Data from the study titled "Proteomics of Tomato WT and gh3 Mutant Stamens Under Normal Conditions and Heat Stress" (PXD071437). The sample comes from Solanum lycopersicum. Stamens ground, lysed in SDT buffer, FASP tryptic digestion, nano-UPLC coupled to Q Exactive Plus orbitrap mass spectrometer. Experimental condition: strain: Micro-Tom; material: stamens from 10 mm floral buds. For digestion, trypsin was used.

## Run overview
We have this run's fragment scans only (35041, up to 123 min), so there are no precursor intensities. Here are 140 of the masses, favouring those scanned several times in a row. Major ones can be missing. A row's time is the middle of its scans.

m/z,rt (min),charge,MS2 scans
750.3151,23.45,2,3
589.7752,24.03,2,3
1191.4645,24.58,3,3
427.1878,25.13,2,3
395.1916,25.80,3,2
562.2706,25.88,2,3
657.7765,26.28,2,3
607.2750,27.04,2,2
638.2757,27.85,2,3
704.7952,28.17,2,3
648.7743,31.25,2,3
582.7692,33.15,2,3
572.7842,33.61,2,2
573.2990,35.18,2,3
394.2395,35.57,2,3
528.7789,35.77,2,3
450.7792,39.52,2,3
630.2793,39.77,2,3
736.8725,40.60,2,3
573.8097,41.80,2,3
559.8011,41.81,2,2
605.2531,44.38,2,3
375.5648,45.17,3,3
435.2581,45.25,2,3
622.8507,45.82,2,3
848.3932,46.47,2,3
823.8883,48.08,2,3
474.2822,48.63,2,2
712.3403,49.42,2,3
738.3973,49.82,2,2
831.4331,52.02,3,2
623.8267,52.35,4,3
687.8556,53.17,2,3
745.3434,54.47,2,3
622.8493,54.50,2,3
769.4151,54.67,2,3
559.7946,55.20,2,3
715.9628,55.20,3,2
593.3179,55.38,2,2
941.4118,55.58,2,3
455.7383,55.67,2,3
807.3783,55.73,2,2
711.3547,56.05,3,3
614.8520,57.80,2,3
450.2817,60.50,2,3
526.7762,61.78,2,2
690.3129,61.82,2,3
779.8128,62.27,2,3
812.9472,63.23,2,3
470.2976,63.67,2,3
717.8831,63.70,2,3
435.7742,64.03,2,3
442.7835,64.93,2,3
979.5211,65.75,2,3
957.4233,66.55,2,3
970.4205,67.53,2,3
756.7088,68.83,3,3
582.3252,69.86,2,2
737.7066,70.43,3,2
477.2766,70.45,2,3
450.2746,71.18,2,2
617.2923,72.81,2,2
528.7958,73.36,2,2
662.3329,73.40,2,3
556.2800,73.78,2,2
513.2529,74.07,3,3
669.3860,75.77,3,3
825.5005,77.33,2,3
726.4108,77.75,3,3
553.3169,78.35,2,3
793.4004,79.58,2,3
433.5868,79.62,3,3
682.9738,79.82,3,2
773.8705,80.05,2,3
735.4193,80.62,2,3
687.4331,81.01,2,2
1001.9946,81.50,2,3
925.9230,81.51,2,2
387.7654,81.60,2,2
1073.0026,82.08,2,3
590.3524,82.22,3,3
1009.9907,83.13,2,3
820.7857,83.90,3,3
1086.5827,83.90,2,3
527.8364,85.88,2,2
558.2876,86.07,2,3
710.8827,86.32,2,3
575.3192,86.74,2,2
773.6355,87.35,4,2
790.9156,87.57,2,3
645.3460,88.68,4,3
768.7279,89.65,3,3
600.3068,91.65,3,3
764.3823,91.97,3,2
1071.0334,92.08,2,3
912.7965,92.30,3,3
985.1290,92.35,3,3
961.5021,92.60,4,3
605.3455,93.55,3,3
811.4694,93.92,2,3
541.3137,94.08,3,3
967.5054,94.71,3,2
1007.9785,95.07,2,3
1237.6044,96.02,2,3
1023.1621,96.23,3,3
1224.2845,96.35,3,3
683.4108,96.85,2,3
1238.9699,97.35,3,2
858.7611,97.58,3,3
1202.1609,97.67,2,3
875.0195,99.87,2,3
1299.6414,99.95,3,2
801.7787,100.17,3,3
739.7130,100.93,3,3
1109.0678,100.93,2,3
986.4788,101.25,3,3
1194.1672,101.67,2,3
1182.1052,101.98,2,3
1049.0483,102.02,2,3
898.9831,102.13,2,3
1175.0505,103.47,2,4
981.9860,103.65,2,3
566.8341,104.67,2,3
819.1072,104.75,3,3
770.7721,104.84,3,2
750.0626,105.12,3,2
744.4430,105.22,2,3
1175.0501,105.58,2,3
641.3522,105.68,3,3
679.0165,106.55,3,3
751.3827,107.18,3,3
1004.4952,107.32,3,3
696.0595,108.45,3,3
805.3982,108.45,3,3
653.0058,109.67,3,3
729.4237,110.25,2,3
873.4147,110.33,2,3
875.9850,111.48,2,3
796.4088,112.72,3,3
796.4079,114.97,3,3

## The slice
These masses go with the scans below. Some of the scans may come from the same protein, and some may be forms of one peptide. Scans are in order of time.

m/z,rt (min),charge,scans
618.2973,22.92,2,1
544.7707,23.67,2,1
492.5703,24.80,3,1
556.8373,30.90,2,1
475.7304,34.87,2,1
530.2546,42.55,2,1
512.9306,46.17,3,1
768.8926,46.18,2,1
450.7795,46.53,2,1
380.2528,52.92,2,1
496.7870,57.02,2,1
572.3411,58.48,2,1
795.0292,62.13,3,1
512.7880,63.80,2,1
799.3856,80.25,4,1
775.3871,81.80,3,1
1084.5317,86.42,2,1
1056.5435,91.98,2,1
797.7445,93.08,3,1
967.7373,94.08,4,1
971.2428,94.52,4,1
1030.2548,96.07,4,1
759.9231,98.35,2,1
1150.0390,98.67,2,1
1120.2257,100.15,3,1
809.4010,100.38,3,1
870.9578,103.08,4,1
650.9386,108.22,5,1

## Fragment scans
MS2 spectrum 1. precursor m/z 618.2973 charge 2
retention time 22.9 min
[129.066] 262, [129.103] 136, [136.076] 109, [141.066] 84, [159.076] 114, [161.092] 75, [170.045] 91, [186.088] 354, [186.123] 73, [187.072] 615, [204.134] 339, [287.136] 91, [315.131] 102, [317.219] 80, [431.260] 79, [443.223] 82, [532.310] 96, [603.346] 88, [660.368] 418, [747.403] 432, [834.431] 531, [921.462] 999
Plausible peptides: {"GAGESSSGATNLGK": "confident"}
Protein: 26S proteasome non-ATPase regulatory subunit 1 homolog (LOC101261856, A0A3Q7I8D7)
Ion assignments: 129.07 is b(2) | 129.10 is y(1)-H2O | 159.08 is internal GE-CO | 186.09 is b(3) | 186.12 is y(2)-H2O | 187.07 is internal GE | 204.13 is y(2) | 287.14 is a(4) | 315.13 is b(4) | 317.22 is y(3) | 431.26 is y(4) | 532.31 is y(5) | 603.35 is y(6) | 660.37 is y(7) | 747.40 is y(8) | 834.43 is y(9) | 921.46 is y(10)

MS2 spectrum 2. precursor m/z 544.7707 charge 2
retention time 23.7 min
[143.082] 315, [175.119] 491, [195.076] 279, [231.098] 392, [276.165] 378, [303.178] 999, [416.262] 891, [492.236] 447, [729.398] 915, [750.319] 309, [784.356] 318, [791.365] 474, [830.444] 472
Plausible peptides: {"EETGQQLGAR": "confident"}
Protein: Uncharacterized protein (A0A3Q7F2I8)
Ion assignments: 175.12 is y(1) | 231.10 is a(2) | 303.18 is y(3) | 416.26 is y(4) | 729.40 is y(7) | 830.44 is y(8)

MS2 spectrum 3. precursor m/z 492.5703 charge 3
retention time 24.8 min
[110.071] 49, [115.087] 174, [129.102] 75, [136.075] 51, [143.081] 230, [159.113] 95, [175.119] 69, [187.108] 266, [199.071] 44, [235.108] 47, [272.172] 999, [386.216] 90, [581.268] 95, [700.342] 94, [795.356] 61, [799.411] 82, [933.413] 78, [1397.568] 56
Plausible peptides: {"AAESSDEATKVDPR": "tentative"}
Protein: 26S proteasome non-ATPase regulatory subunit 1 homolog (LOC101261856, A0A3Q7I8D7), if the peptide is right
Ion assignments: 115.09 is a(2) | 143.08 is b(2) | 175.12 is y(1) | 272.17 is y(2)

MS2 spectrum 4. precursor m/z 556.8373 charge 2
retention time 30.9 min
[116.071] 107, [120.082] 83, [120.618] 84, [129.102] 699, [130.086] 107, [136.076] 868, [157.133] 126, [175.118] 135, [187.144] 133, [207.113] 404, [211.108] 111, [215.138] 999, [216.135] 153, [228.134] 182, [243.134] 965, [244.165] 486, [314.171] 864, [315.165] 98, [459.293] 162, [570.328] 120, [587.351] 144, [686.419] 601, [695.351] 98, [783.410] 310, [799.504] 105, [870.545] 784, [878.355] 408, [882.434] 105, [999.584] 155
Plausible peptides: {"IEAIVQSKPK": "confident"}
Protein: Probable voltage-gated potassium channel subunit beta (LOC101265522, A0A3Q7JD46)
Ion assignments: 129.10 is y(1)-H2O | 130.09 is y(1)-NH3 | 215.14 is a(2) | 216.14 is internal SK | 228.13 is internal VQ | 243.13 is b(2) | 244.17 is y(2) | 314.17 is b(3) | 315.17 is internal VQS | 459.29 is y(4) | 570.33 is y(5)-NH3 | 587.35 is y(5) | 686.42 is y(6) | 799.50 is y(7) | 870.55 is y(8) | 999.58 is y(9)

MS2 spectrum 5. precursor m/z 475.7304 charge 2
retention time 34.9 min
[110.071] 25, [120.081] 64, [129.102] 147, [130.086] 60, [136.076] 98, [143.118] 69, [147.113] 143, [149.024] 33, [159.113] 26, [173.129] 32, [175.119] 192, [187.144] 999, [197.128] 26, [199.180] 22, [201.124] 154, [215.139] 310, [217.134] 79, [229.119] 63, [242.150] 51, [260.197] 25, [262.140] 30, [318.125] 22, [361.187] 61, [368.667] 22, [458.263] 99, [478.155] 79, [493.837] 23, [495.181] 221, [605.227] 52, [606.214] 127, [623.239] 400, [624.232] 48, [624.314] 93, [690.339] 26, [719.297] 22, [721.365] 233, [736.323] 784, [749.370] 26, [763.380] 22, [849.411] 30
Plausible peptides: {"TLLQC[Carbamidomethyl]C[Carbamidomethyl]R": "confident"}
Protein: Probable voltage-gated potassium channel subunit beta (LOC101265522, A0A3Q7JD46)
Ion assignments: 175.12 is y(1) | 187.14 is a(2) | 197.13 is b(2)-H2O | 215.14 is b(2) | 242.15 is internal LQ | 318.13 is y(2)-NH3 | 368.67 is y(5)²⁺ | 478.16 is y(3)-NH3 | 495.18 is y(3) | 605.23 is y(4)-H2O | 606.21 is y(4)-NH3 | 623.24 is y(4) | 719.30 is y(5)-NH3 | 736.32 is y(5) | 849.41 is y(6)

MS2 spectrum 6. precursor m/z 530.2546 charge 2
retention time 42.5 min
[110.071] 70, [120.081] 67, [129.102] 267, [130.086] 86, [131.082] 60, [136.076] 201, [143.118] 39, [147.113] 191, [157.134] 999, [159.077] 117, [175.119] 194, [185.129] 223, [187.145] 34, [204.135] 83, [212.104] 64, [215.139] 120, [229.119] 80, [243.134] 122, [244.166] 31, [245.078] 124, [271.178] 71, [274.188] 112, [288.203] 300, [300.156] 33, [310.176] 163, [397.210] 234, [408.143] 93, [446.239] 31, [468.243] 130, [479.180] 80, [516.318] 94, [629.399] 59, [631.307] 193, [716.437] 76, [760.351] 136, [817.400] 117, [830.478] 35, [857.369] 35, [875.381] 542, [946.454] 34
Plausible peptides: {"ALDEYASYK": "confident"}
Protein: 26S proteasome non-ATPase regulatory subunit 1 homolog (LOC101261856, A0A3Q7I8D7)
Ion assignments: 129.10 is y(1)-H2O | 130.09 is y(1)-NH3 | 131.08 is internal AS-CO | 136.08 is immonium Y | 147.11 is y(1) | 157.13 is a(2) | 159.08 is internal AS | 185.13 is b(2) | 229.12 is internal LD | 245.08 is internal DE | 300.16 is b(3) | 310.18 is y(2) | 397.21 is y(3) | 408.14 is internal DEY | 468.24 is y(4) | 479.18 is internal DEYA | 631.31 is y(5) | 760.35 is y(6) | 857.37 is y(7)-H2O | 875.38 is y(7)

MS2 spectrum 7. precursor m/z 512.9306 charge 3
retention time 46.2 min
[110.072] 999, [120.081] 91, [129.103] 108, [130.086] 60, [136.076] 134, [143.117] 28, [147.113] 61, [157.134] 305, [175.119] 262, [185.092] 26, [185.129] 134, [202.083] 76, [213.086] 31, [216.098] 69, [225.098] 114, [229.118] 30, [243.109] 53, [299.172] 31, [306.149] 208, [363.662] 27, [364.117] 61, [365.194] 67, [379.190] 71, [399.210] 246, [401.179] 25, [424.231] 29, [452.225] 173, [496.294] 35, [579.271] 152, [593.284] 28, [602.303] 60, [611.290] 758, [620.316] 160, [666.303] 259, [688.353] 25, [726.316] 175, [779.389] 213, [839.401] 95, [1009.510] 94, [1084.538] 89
Plausible peptides: {"ALTNQGLIDPDSHR": "confident"}
Protein: 2Fe-2S ferredoxin-type domain-containing protein (LOC101252187, A0A3Q7GPB6)
Ion assignments: 110.07 is immonium H | 157.13 is a(2) | 175.12 is y(1) | 185.09 is internal DP-CO | 185.13 is b(2) | 213.09 is internal DP | 216.10 is internal TN | 225.10 is internal SH | 229.12 is internal ID | 243.11 is internal NQ | 299.17 is internal QGL | 306.15 is y(5)²⁺ | 363.66 is y(6)²⁺ | 399.21 is y(3) | 401.18 is internal TNQG | 593.28 is y(5)-H2O | 611.29 is y(5) | 726.32 is y(6) | 839.40 is y(7) | 1009.51 is y(9)

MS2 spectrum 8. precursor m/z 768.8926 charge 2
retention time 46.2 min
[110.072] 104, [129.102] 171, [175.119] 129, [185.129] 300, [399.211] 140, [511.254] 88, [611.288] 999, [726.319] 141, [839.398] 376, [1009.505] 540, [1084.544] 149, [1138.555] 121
Same neutral mass as scan 7, in a different charge state and at about the same time. Shared peaks include scan 7's b(2), y(1), y(3), y(5), y(6), y(7) and y(9).
Plausible peptides: {"ALTNQGLIDPDSHR": "confident"}
Protein: 2Fe-2S ferredoxin-type domain-containing protein (LOC101252187, A0A3Q7GPB6)
Ion assignments: 110.07 is immonium H | 175.12 is y(1) | 185.13 is b(2) | 399.21 is y(3) | 511.25 is b(5)-NH3 | 611.29 is y(5) | 726.32 is y(6) | 839.40 is y(7) | 1009.51 is y(9)

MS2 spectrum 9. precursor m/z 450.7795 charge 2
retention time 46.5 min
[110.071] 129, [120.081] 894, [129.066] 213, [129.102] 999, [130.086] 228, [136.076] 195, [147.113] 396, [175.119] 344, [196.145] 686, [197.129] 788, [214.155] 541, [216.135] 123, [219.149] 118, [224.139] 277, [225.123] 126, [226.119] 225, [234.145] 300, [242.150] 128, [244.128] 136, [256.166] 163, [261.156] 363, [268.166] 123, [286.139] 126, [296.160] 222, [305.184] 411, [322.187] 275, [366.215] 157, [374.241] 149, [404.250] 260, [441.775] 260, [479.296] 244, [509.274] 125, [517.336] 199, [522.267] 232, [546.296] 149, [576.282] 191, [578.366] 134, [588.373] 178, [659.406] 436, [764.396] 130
Plausible peptides: {"QLAALVASK": "confident"}
Protein: 26S proteasome non-ATPase regulatory subunit 1 homolog (LOC101261856, A0A3Q7I8D7)
Ion assignments: 129.10 is y(1)-H2O | 130.09 is y(1)-NH3 | 147.11 is y(1) | 214.16 is a(2) | 216.14 is y(2)-H2O | 224.14 is b(2)-H2O | 225.12 is b(2)-NH3 | 234.15 is y(2) | 242.15 is b(2) | 256.17 is internal LAA | 296.16 is b(3)-NH3 | 305.18 is y(3) | 366.22 is b(4)-H2O | 404.25 is y(4) | 441.78 is p-H2O²⁺ | 479.30 is b(5)-H2O | 517.34 is y(5) | 578.37 is b(6)-H2O | 588.37 is y(6) | 659.41 is y(7)

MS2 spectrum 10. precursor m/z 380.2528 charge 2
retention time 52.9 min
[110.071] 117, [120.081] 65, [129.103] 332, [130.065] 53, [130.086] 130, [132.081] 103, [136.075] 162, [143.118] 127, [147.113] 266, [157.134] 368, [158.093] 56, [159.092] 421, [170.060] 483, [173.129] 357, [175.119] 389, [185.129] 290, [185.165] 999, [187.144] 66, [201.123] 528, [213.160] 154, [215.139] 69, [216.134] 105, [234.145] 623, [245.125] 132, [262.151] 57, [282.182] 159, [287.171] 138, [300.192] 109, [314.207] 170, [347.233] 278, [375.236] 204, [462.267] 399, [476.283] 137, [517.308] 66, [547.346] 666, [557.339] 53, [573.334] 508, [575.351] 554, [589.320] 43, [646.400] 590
Plausible peptides: {"IVSLLSK": "fairly confident"}
Protein: 26S proteasome non-ATPase regulatory subunit 1 homolog (LOC101261856, A0A3Q7I8D7)
Ion assignments: 129.10 is y(1)-H2O | 130.09 is y(1)-NH3 | 147.11 is y(1) | 185.17 is a(2) | 213.16 is b(2) | 216.13 is y(2)-H2O | 234.15 is y(2) | 282.18 is b(3)-H2O | 300.19 is b(3) | 314.21 is internal SLL | 347.23 is y(3) | 547.35 is y(5)

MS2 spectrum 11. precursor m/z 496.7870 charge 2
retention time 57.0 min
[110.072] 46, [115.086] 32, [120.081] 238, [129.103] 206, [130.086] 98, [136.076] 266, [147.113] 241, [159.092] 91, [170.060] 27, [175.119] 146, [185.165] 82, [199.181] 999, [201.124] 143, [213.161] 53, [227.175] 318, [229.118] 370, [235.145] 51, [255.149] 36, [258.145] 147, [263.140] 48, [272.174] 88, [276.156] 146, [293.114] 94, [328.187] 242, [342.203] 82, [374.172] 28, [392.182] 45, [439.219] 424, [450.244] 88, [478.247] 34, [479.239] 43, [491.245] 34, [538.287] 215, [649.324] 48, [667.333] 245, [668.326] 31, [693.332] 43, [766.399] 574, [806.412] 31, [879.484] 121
Plausible peptides: {"LLVEVYEK": "confident"}
Protein: 26S proteasome non-ATPase regulatory subunit 1 homolog (LOC101261856, A0A3Q7I8D7)
Ion assignments: 129.10 is y(1)-H2O | 130.09 is y(1)-NH3 | 136.08 is immonium Y | 147.11 is y(1) | 185.17 is internal LV-CO | 199.18 is a(2) | 201.12 is internal VE-CO | 213.16 is internal LV | 227.18 is b(2) | 229.12 is internal VE | 235.15 is internal VY-CO | 258.15 is y(2)-H2O | 263.14 is internal VY | 276.16 is y(2) | 293.11 is internal YE | 328.19 is internal VEV | 342.20 is internal LVE | 374.17 is internal EVY-H2O | 392.18 is internal EVY | 439.22 is y(3) | 538.29 is y(4) | 649.32 is y(5)-H2O | 667.33 is y(5) | 766.40 is y(6) | 879.48 is y(7)

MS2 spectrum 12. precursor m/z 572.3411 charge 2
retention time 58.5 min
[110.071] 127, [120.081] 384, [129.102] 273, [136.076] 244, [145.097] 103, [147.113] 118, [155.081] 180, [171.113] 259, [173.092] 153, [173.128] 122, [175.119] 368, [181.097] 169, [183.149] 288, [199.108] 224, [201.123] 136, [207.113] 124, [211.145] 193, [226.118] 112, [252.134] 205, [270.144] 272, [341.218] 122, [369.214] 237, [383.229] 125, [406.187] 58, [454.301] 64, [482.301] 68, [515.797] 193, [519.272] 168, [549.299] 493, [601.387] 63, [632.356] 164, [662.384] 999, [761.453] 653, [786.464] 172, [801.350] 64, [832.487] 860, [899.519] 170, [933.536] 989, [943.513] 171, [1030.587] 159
Plausible peptides: {"LPTAVLSTSVR": "confident"}
Protein: a variant or close relative of 26S proteasome non-ATPase regulatory subunit 1 homolog (LOC101261856, A0A3Q7I8D7)
Ion assignments: 145.10 is internal TA-CO | 155.08 is internal TA-H2O | 171.11 is internal AV | 173.09 is internal TA | 173.13 is internal LS-CO | 175.12 is y(1) | 181.10 is internal PT-H2O | 183.15 is a(2) | 199.11 is internal PT | 201.12 is internal LS | 211.15 is b(2) | 252.13 is internal PTA-H2O | 270.14 is internal PTA | 369.21 is internal PTAV | 383.23 is b(4) | 454.30 is a(5) | 482.30 is b(5) | 515.80 is y(10)²⁺ | 549.30 is y(5) | 662.38 is y(6) | 761.45 is y(7) | 832.49 is y(8) | 933.54 is y(9) | 1030.59 is y(10)

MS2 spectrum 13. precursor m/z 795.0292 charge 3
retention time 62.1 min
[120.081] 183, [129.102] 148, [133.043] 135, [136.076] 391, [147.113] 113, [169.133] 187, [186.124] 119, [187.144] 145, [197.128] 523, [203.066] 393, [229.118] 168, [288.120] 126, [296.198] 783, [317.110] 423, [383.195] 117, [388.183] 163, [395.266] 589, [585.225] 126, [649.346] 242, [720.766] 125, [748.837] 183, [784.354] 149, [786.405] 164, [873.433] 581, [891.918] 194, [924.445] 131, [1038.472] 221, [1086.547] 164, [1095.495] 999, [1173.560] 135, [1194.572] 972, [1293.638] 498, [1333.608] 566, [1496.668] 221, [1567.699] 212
Plausible peptides: {"SDNVDATLAYC[Carbamidomethyl]SNVSHNFVNR": "confident"}
Protein: 26S proteasome non-ATPase regulatory subunit 1 homolog (LOC101261856, A0A3Q7I8D7)
Ion assignments: 120.08 is immonium F | 133.04 is immonium C(cam) | 136.08 is immonium Y | 203.07 is b(2) | 288.12 is internal DAT | 317.11 is b(3) | 388.18 is internal SNVS | 585.23 is b(6)-NH3 | 649.35 is y(5) | 748.84 is y(12)²⁺ | 784.35 is y(13)²⁺ | 786.41 is y(6) | 873.43 is y(7) | 1086.55 is y(9) | 1173.56 is y(10) | 1333.61 is y(11) | 1496.67 is y(12) | 1567.70 is y(13)

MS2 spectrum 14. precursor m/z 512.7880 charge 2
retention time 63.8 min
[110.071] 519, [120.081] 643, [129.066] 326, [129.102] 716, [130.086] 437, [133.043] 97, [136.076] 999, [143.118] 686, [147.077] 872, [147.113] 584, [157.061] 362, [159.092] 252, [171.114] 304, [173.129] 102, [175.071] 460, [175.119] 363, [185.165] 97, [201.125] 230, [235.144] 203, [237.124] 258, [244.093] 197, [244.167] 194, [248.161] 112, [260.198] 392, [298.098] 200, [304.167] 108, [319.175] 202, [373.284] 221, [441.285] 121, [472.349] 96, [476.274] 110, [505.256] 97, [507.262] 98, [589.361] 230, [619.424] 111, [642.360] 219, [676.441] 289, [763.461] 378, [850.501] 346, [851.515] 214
Plausible peptides: {"SSSSGFVLLK": "confident"}
Protein: a variant or close relative of 26S proteasome non-ATPase regulatory subunit 1 homolog (LOC101261856, A0A3Q7I8D7)
Ion assignments: 120.08 is immonium F | 129.10 is y(1)-H2O | 130.09 is y(1)-NH3 | 147.08 is a(2) | 147.11 is y(1) | 157.06 is b(2)-H2O | 175.07 is b(2) | 244.09 is b(3)-H2O | 260.20 is y(2) | 304.17 is internal GFV | 373.28 is y(3) | 472.35 is y(4) | 619.42 is y(5) | 676.44 is y(6) | 763.46 is y(7) | 850.50 is y(8)

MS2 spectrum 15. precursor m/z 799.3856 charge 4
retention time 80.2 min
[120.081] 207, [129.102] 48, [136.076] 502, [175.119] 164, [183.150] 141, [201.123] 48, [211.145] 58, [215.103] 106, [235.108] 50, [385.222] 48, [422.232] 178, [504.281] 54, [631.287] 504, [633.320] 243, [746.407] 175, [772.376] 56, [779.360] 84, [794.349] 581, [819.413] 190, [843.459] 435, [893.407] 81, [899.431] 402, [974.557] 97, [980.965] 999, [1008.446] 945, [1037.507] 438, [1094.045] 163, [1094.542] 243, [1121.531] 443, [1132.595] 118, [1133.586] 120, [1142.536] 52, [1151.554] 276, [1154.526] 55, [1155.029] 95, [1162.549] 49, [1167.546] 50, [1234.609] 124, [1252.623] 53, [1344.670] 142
Plausible peptides: {"RLDMDYVDLIYC[Carbamidomethyl]HRPDTSTPIEETVR": "confident"}
Protein: Probable voltage-gated potassium channel subunit beta (LOC101265522, A0A3Q7JD46)
Ion assignments: 136.08 is immonium Y | 175.12 is y(1) | 183.15 is internal PI-CO | 201.12 is internal TV | 211.15 is internal PI | 215.10 is internal VD | 385.22 is b(3) | 422.23 is y(7)²⁺ | 504.28 is y(4) | 631.29 is b(5) | 633.32 is y(5) | 746.41 is y(6) | 779.36 is b(12)²⁺ | 794.35 is b(6) | 819.41 is y(14)²⁺ | 843.46 is y(7) | 893.41 is b(7) | 899.43 is y(15)²⁺ | 980.97 is y(16)²⁺ | 1008.45 is b(8) | 1037.51 is y(17)²⁺ | 1094.05 is y(18)²⁺ | 1094.54 is y(18)²⁺+i | 1121.53 is b(9) | 1132.60 is y(10) | 1151.55 is y(19)²⁺ | 1167.55 is b(19)-H2O²⁺ | 1234.61 is b(10) | 1344.67 is y(12)

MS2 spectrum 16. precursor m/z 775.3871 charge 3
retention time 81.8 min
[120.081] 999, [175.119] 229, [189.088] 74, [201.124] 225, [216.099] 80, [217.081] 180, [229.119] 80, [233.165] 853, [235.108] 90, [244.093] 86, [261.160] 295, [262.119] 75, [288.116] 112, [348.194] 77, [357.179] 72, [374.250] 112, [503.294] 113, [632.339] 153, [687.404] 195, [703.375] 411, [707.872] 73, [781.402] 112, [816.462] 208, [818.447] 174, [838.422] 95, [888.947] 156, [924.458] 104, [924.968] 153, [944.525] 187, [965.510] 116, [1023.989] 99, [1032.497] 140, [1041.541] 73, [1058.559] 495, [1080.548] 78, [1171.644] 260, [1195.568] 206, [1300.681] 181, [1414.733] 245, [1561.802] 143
Plausible peptides: {"LFSEATNFNELNQLAEEAKR": "confident"}
Protein: Plasma membrane ATPase (A0A3Q7H0Y2)
Ion assignments: 120.08 is immonium F | 175.12 is y(1) | 189.09 is internal SE-CO | 216.10 is internal TN | 217.08 is internal SE | 233.17 is a(2) | 235.11 is internal FS | 244.09 is internal NE | 261.16 is b(2) | 262.12 is internal NF | 288.12 is internal SEA | 348.19 is b(3) | 374.25 is y(3) | 503.29 is y(4) | 632.34 is y(5) | 703.38 is y(6) | 707.87 is y(12)²⁺ | 781.40 is y(13)²⁺ | 816.46 is y(7) | 838.42 is y(14)²⁺ | 888.95 is y(15)²⁺ | 924.46 is y(16)²⁺ | 924.97 is y(16)²⁺+i | 944.53 is y(8) | 1023.99 is y(18)-NH3²⁺ | 1032.50 is y(18)²⁺ | 1041.54 is y(9)-NH3 | 1058.56 is y(9) | 1171.64 is y(10) | 1300.68 is y(11) | 1414.73 is y(12) | 1561.80 is y(13)
Probable co-eluting peptide: DLQDDFMGGAEIIK/2 at m/z 776.37, with 229.12 is b(2) | 357.18 is b(3) | 687.40 is y(7) | 818.45 is y(8) | 965.51 is y(9) | 1195.57 is y(11)

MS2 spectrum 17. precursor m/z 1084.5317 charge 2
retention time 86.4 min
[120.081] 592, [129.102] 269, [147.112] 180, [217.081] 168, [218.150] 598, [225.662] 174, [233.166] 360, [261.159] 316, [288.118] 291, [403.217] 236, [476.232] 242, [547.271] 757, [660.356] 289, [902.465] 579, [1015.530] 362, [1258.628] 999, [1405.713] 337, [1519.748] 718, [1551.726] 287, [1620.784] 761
Against scan 16, this peptide measures about 156.09 Da lighter. Shared peaks include scan 16's b(2). Moved by the same mass: that scan's y(6) to 547.27 (y(5) here), y(7) to 660.36 (y(6) here), y(9) to 902.47 (y(8) here), y(12) to 1258.63 (y(11) here), y(13) to 1405.71 (y(12) here).
Plausible peptides: {"LFSEATNFNELNQLAEEAK": "confident"}
Protein: Plasma membrane ATPase (A0A3Q7H0Y2)
Ion assignments: 120.08 is immonium F | 129.10 is y(1)-H2O | 147.11 is y(1) | 217.08 is internal SE | 218.15 is y(2) | 233.17 is a(2) | 261.16 is b(2) | 288.12 is internal SEA | 476.23 is y(4) | 547.27 is y(5) | 660.36 is y(6) | 902.47 is y(8) | 1015.53 is y(9) | 1258.63 is y(11) | 1405.71 is y(12) | 1519.75 is y(13) | 1620.78 is y(14)

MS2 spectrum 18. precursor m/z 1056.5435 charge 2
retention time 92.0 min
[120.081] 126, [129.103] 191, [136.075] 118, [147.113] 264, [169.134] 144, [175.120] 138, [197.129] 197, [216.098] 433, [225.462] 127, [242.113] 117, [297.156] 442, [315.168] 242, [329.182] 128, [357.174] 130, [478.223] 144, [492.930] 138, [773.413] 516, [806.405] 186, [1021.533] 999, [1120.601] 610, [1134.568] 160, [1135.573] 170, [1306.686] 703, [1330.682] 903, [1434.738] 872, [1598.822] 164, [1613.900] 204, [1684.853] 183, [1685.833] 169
Plausible peptides: {"VSQLSYGAWVTFGNQLDVK": "fairly confident"}
Protein: Probable voltage-gated potassium channel subunit beta (LOC101265522, A0A3Q7JD46)
Ion assignments: 120.08 is immonium F | 129.10 is y(1)-H2O | 136.08 is immonium Y | 147.11 is y(1) | 216.10 is internal SQ | 297.16 is b(3)-H2O | 315.17 is b(3) | 329.18 is internal SQL | 773.41 is y(7) | 806.41 is b(8) | 1021.53 is y(9) | 1120.60 is y(10) | 1306.69 is y(11) | 1434.74 is y(13)

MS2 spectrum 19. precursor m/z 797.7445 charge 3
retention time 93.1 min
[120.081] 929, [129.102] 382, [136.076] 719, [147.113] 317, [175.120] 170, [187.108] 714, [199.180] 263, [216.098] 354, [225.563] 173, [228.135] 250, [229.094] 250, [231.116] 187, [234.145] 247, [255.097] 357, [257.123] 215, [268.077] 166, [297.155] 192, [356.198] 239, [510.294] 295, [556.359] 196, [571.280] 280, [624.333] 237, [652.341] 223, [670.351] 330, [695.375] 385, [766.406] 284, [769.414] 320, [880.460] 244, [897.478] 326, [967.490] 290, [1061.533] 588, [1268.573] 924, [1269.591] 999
Plausible peptides: {"NTVQQVVQILGDENSAANYLSK": "confident"}
Protein: Uncharacterized protein (A0A3Q7F2I8)
Ion assignments: 129.10 is y(1)-H2O | 136.08 is immonium Y | 147.11 is y(1) | 216.10 is b(2) | 228.14 is internal VQ | 234.15 is y(2) | 257.12 is internal QQ | 297.16 is b(3)-H2O | 510.29 is y(4) | 571.28 is b(5) | 624.33 is y(5) | 652.34 is b(6)-H2O | 670.35 is b(6) | 695.38 is y(6) | 766.41 is y(7) | 769.41 is b(7) | 880.46 is b(8)-NH3 | 897.48 is b(8) | 967.49 is y(9) | 1268.57 is y(12)

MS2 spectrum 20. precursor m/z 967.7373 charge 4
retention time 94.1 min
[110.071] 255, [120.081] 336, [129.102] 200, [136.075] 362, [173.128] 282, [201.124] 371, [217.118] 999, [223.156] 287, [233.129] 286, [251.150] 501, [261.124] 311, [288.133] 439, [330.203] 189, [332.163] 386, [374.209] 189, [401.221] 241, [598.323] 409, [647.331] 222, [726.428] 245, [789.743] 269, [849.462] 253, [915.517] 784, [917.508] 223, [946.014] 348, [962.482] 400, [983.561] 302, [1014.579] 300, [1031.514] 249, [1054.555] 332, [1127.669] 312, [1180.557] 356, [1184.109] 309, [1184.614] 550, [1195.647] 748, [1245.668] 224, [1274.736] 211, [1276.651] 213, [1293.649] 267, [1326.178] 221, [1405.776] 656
Plausible peptides: {"SLMAPYLPQGGAGGGGSPYSEGGALYALGLIHANHGEGIK": "tentative"}
Protein: 26S proteasome non-ATPase regulatory subunit 1 homolog (LOC101261856, A0A3Q7I8D7), if the peptide is right
Ion assignments: 110.07 is immonium H | 129.10 is y(1)-H2O | 136.08 is immonium Y | 173.13 is a(2) | 201.12 is b(2) | 332.16 is b(3) | 374.21 is internal PYL | 789.74 is y(23)³⁺ | 917.51 is y(18)²⁺ | 946.01 is y(19)²⁺ | 962.48 is y(9) | 1031.51 is y(33)³⁺ | 1184.11 is y(23)²⁺ | 1184.61 is y(23)²⁺+i | 1245.67 is y(12)
Probable co-eluting peptide: HLVGGSANISDEIFGEFIVPEKAETLK/3 at m/z 967.51, with 251.15 is b(2) | 849.46 is b(9) | 915.52 is y(8) | 1014.58 is y(9) | 1127.67 is y(10) | 1180.56 is b(12) | 1274.74 is y(11) | 1293.65 is b(13)

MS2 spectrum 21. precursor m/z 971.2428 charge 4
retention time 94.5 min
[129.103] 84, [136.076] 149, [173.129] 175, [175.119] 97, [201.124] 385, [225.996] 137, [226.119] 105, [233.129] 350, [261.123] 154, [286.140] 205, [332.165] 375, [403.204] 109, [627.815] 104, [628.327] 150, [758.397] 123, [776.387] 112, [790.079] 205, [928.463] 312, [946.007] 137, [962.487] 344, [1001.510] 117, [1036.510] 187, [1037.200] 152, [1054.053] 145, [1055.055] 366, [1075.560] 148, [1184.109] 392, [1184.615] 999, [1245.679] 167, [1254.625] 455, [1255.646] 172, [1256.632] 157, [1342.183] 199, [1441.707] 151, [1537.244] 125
Plausible peptides: {"SLMAPYLPQGAAGGGGSPYSEGGALYALGLIHANHGEGIK": "fairly confident"}
Protein: a variant or close relative of 26S proteasome non-ATPase regulatory subunit 1 homolog (LOC101261856, A0A3Q7I8D7)
Ion assignments: 129.10 is y(1)-H2O | 136.08 is immonium Y | 173.13 is a(2) | 201.12 is b(2) | 332.17 is b(3) | 403.20 is b(4) | 758.40 is b(7)-H2O | 776.39 is b(7) | 946.01 is y(19)²⁺ | 962.49 is y(9) | 1001.51 is b(9) | 1054.05 is y(21)²⁺ | 1075.56 is y(10) | 1184.11 is y(23)²⁺ | 1184.62 is y(23)²⁺+i | 1245.68 is y(12)

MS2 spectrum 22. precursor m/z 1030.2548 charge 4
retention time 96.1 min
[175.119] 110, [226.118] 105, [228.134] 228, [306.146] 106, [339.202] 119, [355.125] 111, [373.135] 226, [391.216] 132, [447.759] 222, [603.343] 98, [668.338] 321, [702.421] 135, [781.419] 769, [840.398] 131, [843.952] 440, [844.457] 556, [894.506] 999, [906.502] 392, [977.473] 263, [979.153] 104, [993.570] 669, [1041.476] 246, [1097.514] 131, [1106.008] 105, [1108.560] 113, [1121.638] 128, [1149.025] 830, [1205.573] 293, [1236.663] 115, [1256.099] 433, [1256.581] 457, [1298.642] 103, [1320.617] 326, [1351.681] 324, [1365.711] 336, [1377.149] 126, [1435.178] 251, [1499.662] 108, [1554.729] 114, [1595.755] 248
Plausible peptides: {"VRDPEALLVQEDLETLSQEEEVEDDKSDGFVTEVVR": "confident"}
Protein: Chloroplast-specific ribosomal protein (LOC544268, Q672Q2)
Ion assignments: 175.12 is y(1) | 226.12 is b(4)-NH3²⁺ | 228.13 is internal VQ | 355.13 is internal QED-H2O | 373.14 is internal QED | 391.22 is b(7)²⁺ | 447.76 is b(8)²⁺ | 603.34 is y(5) | 668.34 is b(6) | 702.42 is y(6) | 781.42 is b(7) | 894.51 is b(8) | 906.50 is y(8) | 993.57 is b(9) | 1041.48 is y(18)²⁺ | 1108.56 is y(10) | 1121.64 is b(10) | 1149.03 is y(20)²⁺ | 1205.57 is y(21)²⁺ | 1236.66 is y(11) | 1256.10 is y(22)²⁺ | 1320.62 is y(23)²⁺ | 1351.68 is y(12) | 1365.71 is b(12) | 1377.15 is y(24)²⁺ | 1554.73 is y(27)-NH3²⁺ | 1595.76 is y(14)

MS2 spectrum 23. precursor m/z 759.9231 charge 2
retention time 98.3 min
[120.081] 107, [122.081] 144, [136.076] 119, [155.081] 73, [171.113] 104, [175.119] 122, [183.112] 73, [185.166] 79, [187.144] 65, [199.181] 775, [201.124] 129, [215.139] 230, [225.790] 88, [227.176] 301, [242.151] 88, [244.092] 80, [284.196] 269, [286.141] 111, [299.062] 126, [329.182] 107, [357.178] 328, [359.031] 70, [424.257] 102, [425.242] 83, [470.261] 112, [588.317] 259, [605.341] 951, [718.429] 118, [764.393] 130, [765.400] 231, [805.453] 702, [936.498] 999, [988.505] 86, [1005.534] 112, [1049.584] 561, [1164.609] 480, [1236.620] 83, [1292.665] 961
Plausible peptides: {"LLGADLMSIPGLYR": "confident"}
Protein: Synaptotagmin-1 (A0A0M4FTG6)
Ion assignments: 136.08 is immonium Y | 155.08 is internal PG | 171.11 is internal LG | 175.12 is y(1) | 183.11 is internal SI-H2O | 199.18 is a(2) | 201.12 is internal SI | 227.18 is b(2) | 242.15 is internal LGA | 244.09 is internal GAD | 284.20 is b(3) | 357.18 is internal LGAD | 470.26 is b(5) | 588.32 is y(5)-NH3 | 605.34 is y(5) | 718.43 is y(6) | 805.45 is y(7) | 936.50 is y(8) | 1049.58 is y(9) | 1164.61 is y(10) | 1292.67 is y(12)

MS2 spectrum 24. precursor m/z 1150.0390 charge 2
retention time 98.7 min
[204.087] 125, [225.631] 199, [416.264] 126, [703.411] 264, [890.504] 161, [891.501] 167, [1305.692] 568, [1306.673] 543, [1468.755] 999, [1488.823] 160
Plausible peptides: {"AEEDGESIYGSIDMVSSIIQR": "tentative"}
Protein: Chloroplast-specific ribosomal protein (LOC544268, Q672Q2), if the peptide is right
Ion assignments: 416.26 is y(3) | 703.41 is y(6) | 1305.69 is y(12) | 1468.76 is y(13)

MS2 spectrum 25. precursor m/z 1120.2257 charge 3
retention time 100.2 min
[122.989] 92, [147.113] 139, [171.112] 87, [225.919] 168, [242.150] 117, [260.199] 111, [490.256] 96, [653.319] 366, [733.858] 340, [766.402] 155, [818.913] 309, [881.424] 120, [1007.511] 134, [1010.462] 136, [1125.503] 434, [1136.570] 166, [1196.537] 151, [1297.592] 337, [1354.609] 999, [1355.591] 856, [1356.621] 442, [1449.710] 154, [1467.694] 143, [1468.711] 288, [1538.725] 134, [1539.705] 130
Plausible peptides: {"STNVEVIQHGAC[Carbamidomethyl]LGLGLAALGTADEDIYDDIK": "confident"}
Protein: 26S proteasome non-ATPase regulatory subunit 1 homolog (LOC101261856, A0A3Q7I8D7)
Ion assignments: 147.11 is y(1) | 171.11 is internal LG | 242.15 is internal IQ | 260.20 is y(2) | 490.26 is y(4) | 653.32 is y(5) | 733.86 is b(14)²⁺ | 766.40 is y(6) | 818.91 is b(16)²⁺ | 881.42 is y(7) | 1010.46 is y(8) | 1125.50 is y(9) | 1136.57 is b(11) | 1196.54 is y(10) | 1297.59 is y(11) | 1354.61 is y(12) | 1467.69 is y(13) | 1538.73 is y(14)

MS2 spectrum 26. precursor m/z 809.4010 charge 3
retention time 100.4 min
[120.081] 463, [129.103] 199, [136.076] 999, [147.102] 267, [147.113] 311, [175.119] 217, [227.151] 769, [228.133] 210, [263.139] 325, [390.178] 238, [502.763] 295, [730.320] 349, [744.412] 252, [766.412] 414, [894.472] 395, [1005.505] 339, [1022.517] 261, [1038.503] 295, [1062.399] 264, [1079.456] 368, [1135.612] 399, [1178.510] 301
Plausible peptides: {"QFNPDQYADVLIQQYSQQLK": "fairly confident"}
Protein: Uncharacterized protein (A0A3Q7F2I8)
Ion assignments: 120.08 is immonium F | 129.10 is y(1)-H2O | 136.08 is immonium Y | 147.11 is y(1) | 390.18 is b(3) | 502.76 is y(8)-H2O²⁺ | 730.32 is b(6) | 766.41 is y(6) | 894.47 is y(7) | 1005.51 is y(8)-NH3 | 1022.52 is y(8) | 1062.40 is b(9)-NH3 | 1079.46 is b(9) | 1135.61 is y(9) | 1178.51 is b(10)

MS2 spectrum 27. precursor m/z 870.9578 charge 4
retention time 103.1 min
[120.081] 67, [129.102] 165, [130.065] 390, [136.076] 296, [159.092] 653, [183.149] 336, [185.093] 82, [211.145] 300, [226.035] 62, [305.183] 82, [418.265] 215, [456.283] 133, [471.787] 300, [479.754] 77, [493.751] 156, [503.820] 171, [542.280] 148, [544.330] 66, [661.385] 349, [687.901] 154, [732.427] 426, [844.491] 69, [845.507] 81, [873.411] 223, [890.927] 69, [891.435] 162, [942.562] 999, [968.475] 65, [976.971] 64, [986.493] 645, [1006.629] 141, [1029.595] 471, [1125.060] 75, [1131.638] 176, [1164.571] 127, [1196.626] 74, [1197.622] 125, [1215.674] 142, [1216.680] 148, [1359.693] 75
Plausible peptides: {"HKVESEYLPLYSNYGIGLTTWSPLASGVLTGK": "fairly confident"}
Protein: Probable voltage-gated potassium channel subunit beta (LOC101265522, A0A3Q7JD46)
Ion assignments: 129.10 is y(1)-H2O | 136.08 is immonium Y | 159.09 is immonium W | 183.15 is internal LP-CO | 185.09 is internal SP | 211.15 is internal LP | 305.18 is y(3) | 418.27 is y(4) | 471.79 is y(10)²⁺ | 493.75 is b(8)²⁺ | 542.28 is b(9)²⁺ | 661.39 is y(7) | 732.43 is y(8) | 845.51 is y(9) | 873.41 is b(7) | 890.93 is b(15)²⁺ | 942.56 is y(10) | 968.48 is b(8)-H2O | 986.49 is b(8) | 1029.60 is y(11) | 1125.06 is b(20)-NH3²⁺ | 1196.63 is b(10) | 1215.67 is y(12) | 1216.68 is y(12)+i | 1359.69 is b(11)

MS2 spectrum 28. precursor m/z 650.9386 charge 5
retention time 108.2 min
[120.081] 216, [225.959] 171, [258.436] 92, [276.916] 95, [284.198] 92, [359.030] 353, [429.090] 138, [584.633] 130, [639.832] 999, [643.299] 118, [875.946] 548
Plausible peptides: {"KESSGGPWQFIGLLPLFDPPRHDSAETIR": "tentative"}
Protein: Plasma membrane ATPase (A0A3Q7H0Y2), if the peptide is right
Ion assignments: 120.08 is immonium F | 284.20 is internal IGL | 639.83 is y(11)²⁺ | 643.30 is b(7) | 875.95 is y(15)²⁺

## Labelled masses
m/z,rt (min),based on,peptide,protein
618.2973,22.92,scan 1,GAGESSSGATNLGK,26S proteasome non-ATPase regulatory subunit 1 homolog (A0A3Q7I8D7)
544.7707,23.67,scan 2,EETGQQLGAR,Uncharacterized protein (A0A3Q7F2I8)
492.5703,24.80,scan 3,AAESSDEATKVDPR (uncertain),"26S proteasome non-ATPase regulatory subunit 1 homolog (A0A3Q7I8D7), if the peptide is right"
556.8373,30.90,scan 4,IEAIVQSKPK,Probable voltage-gated potassium channel subunit beta (A0A3Q7JD46)
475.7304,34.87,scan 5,TLLQC[Carbamidomethyl]C[Carbamidomethyl]R,Probable voltage-gated potassium channel subunit beta (A0A3Q7JD46)
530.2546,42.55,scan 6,ALDEYASYK,26S proteasome non-ATPase regulatory subunit 1 homolog (A0A3Q7I8D7)
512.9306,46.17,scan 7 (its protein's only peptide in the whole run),ALTNQGLIDPDSHR,2Fe-2S ferredoxin-type domain-containing protein (A0A3Q7GPB6) (rests on one peptide)
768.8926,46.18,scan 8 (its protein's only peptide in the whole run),ALTNQGLIDPDSHR,2Fe-2S ferredoxin-type domain-containing protein (A0A3Q7GPB6) (rests on one peptide)
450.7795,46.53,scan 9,QLAALVASK,26S proteasome non-ATPase regulatory subunit 1 homolog (A0A3Q7I8D7)
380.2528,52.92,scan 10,IVSLLSK,26S proteasome non-ATPase regulatory subunit 1 homolog (A0A3Q7I8D7)
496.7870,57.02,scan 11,LLVEVYEK,26S proteasome non-ATPase regulatory subunit 1 homolog (A0A3Q7I8D7)
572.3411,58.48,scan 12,LPTAVLSTSVR,a variant or close relative of 26S proteasome non-ATPase regulatory subunit 1 homolog (A0A3Q7I8D7)
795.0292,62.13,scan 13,SDNVDATLAYC[Carbamidomethyl]SNVSHNFVNR,26S proteasome non-ATPase regulatory subunit 1 homolog (A0A3Q7I8D7)
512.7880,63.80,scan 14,SSSSGFVLLK,a variant or close relative of 26S proteasome non-ATPase regulatory subunit 1 homolog (A0A3Q7I8D7)
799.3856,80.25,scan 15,RLDMDYVDLIYC[Carbamidomethyl]HRPDTSTPIEETVR,Probable voltage-gated potassium channel subunit beta (A0A3Q7JD46)
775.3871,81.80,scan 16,LFSEATNFNELNQLAEEAKR,Plasma membrane ATPase (A0A3Q7H0Y2)
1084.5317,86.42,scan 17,LFSEATNFNELNQLAEEAK,Plasma membrane ATPase (A0A3Q7H0Y2)
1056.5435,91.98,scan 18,VSQLSYGAWVTFGNQLDVK,Probable voltage-gated potassium channel subunit beta (A0A3Q7JD46)
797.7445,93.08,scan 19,NTVQQVVQILGDENSAANYLSK,Uncharacterized protein (A0A3Q7F2I8)
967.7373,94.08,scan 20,SLMAPYLPQGGAGGGGSPYSEGGALYALGLIHANHGEGIK (uncertain),"26S proteasome non-ATPase regulatory subunit 1 homolog (A0A3Q7I8D7), if the peptide is right"
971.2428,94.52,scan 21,SLMAPYLPQGAAGGGGSPYSEGGALYALGLIHANHGEGIK,a variant or close relative of 26S proteasome non-ATPase regulatory subunit 1 homolog (A0A3Q7I8D7)
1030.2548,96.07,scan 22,VRDPEALLVQEDLETLSQEEEVEDDKSDGFVTEVVR,Chloroplast-specific ribosomal protein (Q672Q2)
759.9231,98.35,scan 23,LLGADLMSIPGLYR,Synaptotagmin-1 (A0A0M4FTG6)
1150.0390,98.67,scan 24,AEEDGESIYGSIDMVSSIIQR (uncertain),"Chloroplast-specific ribosomal protein (Q672Q2), if the peptide is right"
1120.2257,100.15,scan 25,STNVEVIQHGAC[Carbamidomethyl]LGLGLAALGTADEDIYDDIK,26S proteasome non-ATPase regulatory subunit 1 homolog (A0A3Q7I8D7)
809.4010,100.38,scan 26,QFNPDQYADVLIQQYSQQLK,Uncharacterized protein (A0A3Q7F2I8)
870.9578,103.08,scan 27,HKVESEYLPLYSNYGIGLTTWSPLASGVLTGK,Probable voltage-gated potassium channel subunit beta (A0A3Q7JD46)
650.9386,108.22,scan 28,KESSGGPWQFIGLLPLFDPPRHDSAETIR (uncertain),"Plasma membrane ATPase (A0A3Q7H0Y2), if the peptide is right"

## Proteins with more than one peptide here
- Scans 1, 6, 9, 10, 11, 12, 13, 14, 21 and 25: 10 peptides of 26S proteasome non-ATPase regulatory subunit 1 homolog (LOC101261856, A0A3Q7I8D7) or of its close relatives. Scans 3 and 20 may belong here too.
- Scans 2, 19 and 26: 3 peptides of Uncharacterized protein (A0A3Q7F2I8). These scans cover residues 120-129, 141-162 and 189-208 of its 713 residues.
- Scans 4, 5, 15, 18 and 27: 5 peptides of Probable voltage-gated potassium channel subunit beta (LOC101265522, A0A3Q7JD46). These scans cover residues 15-33, 37-43, 112-137, 189-220 and 315-324 of its 330 residues.
- Scans 16 and 17: 2 peptides of Plasma membrane ATPase (A0A3Q7H0Y2). These scans cover residues 894-913 of its 950 residues. Scan 28 may belong here too.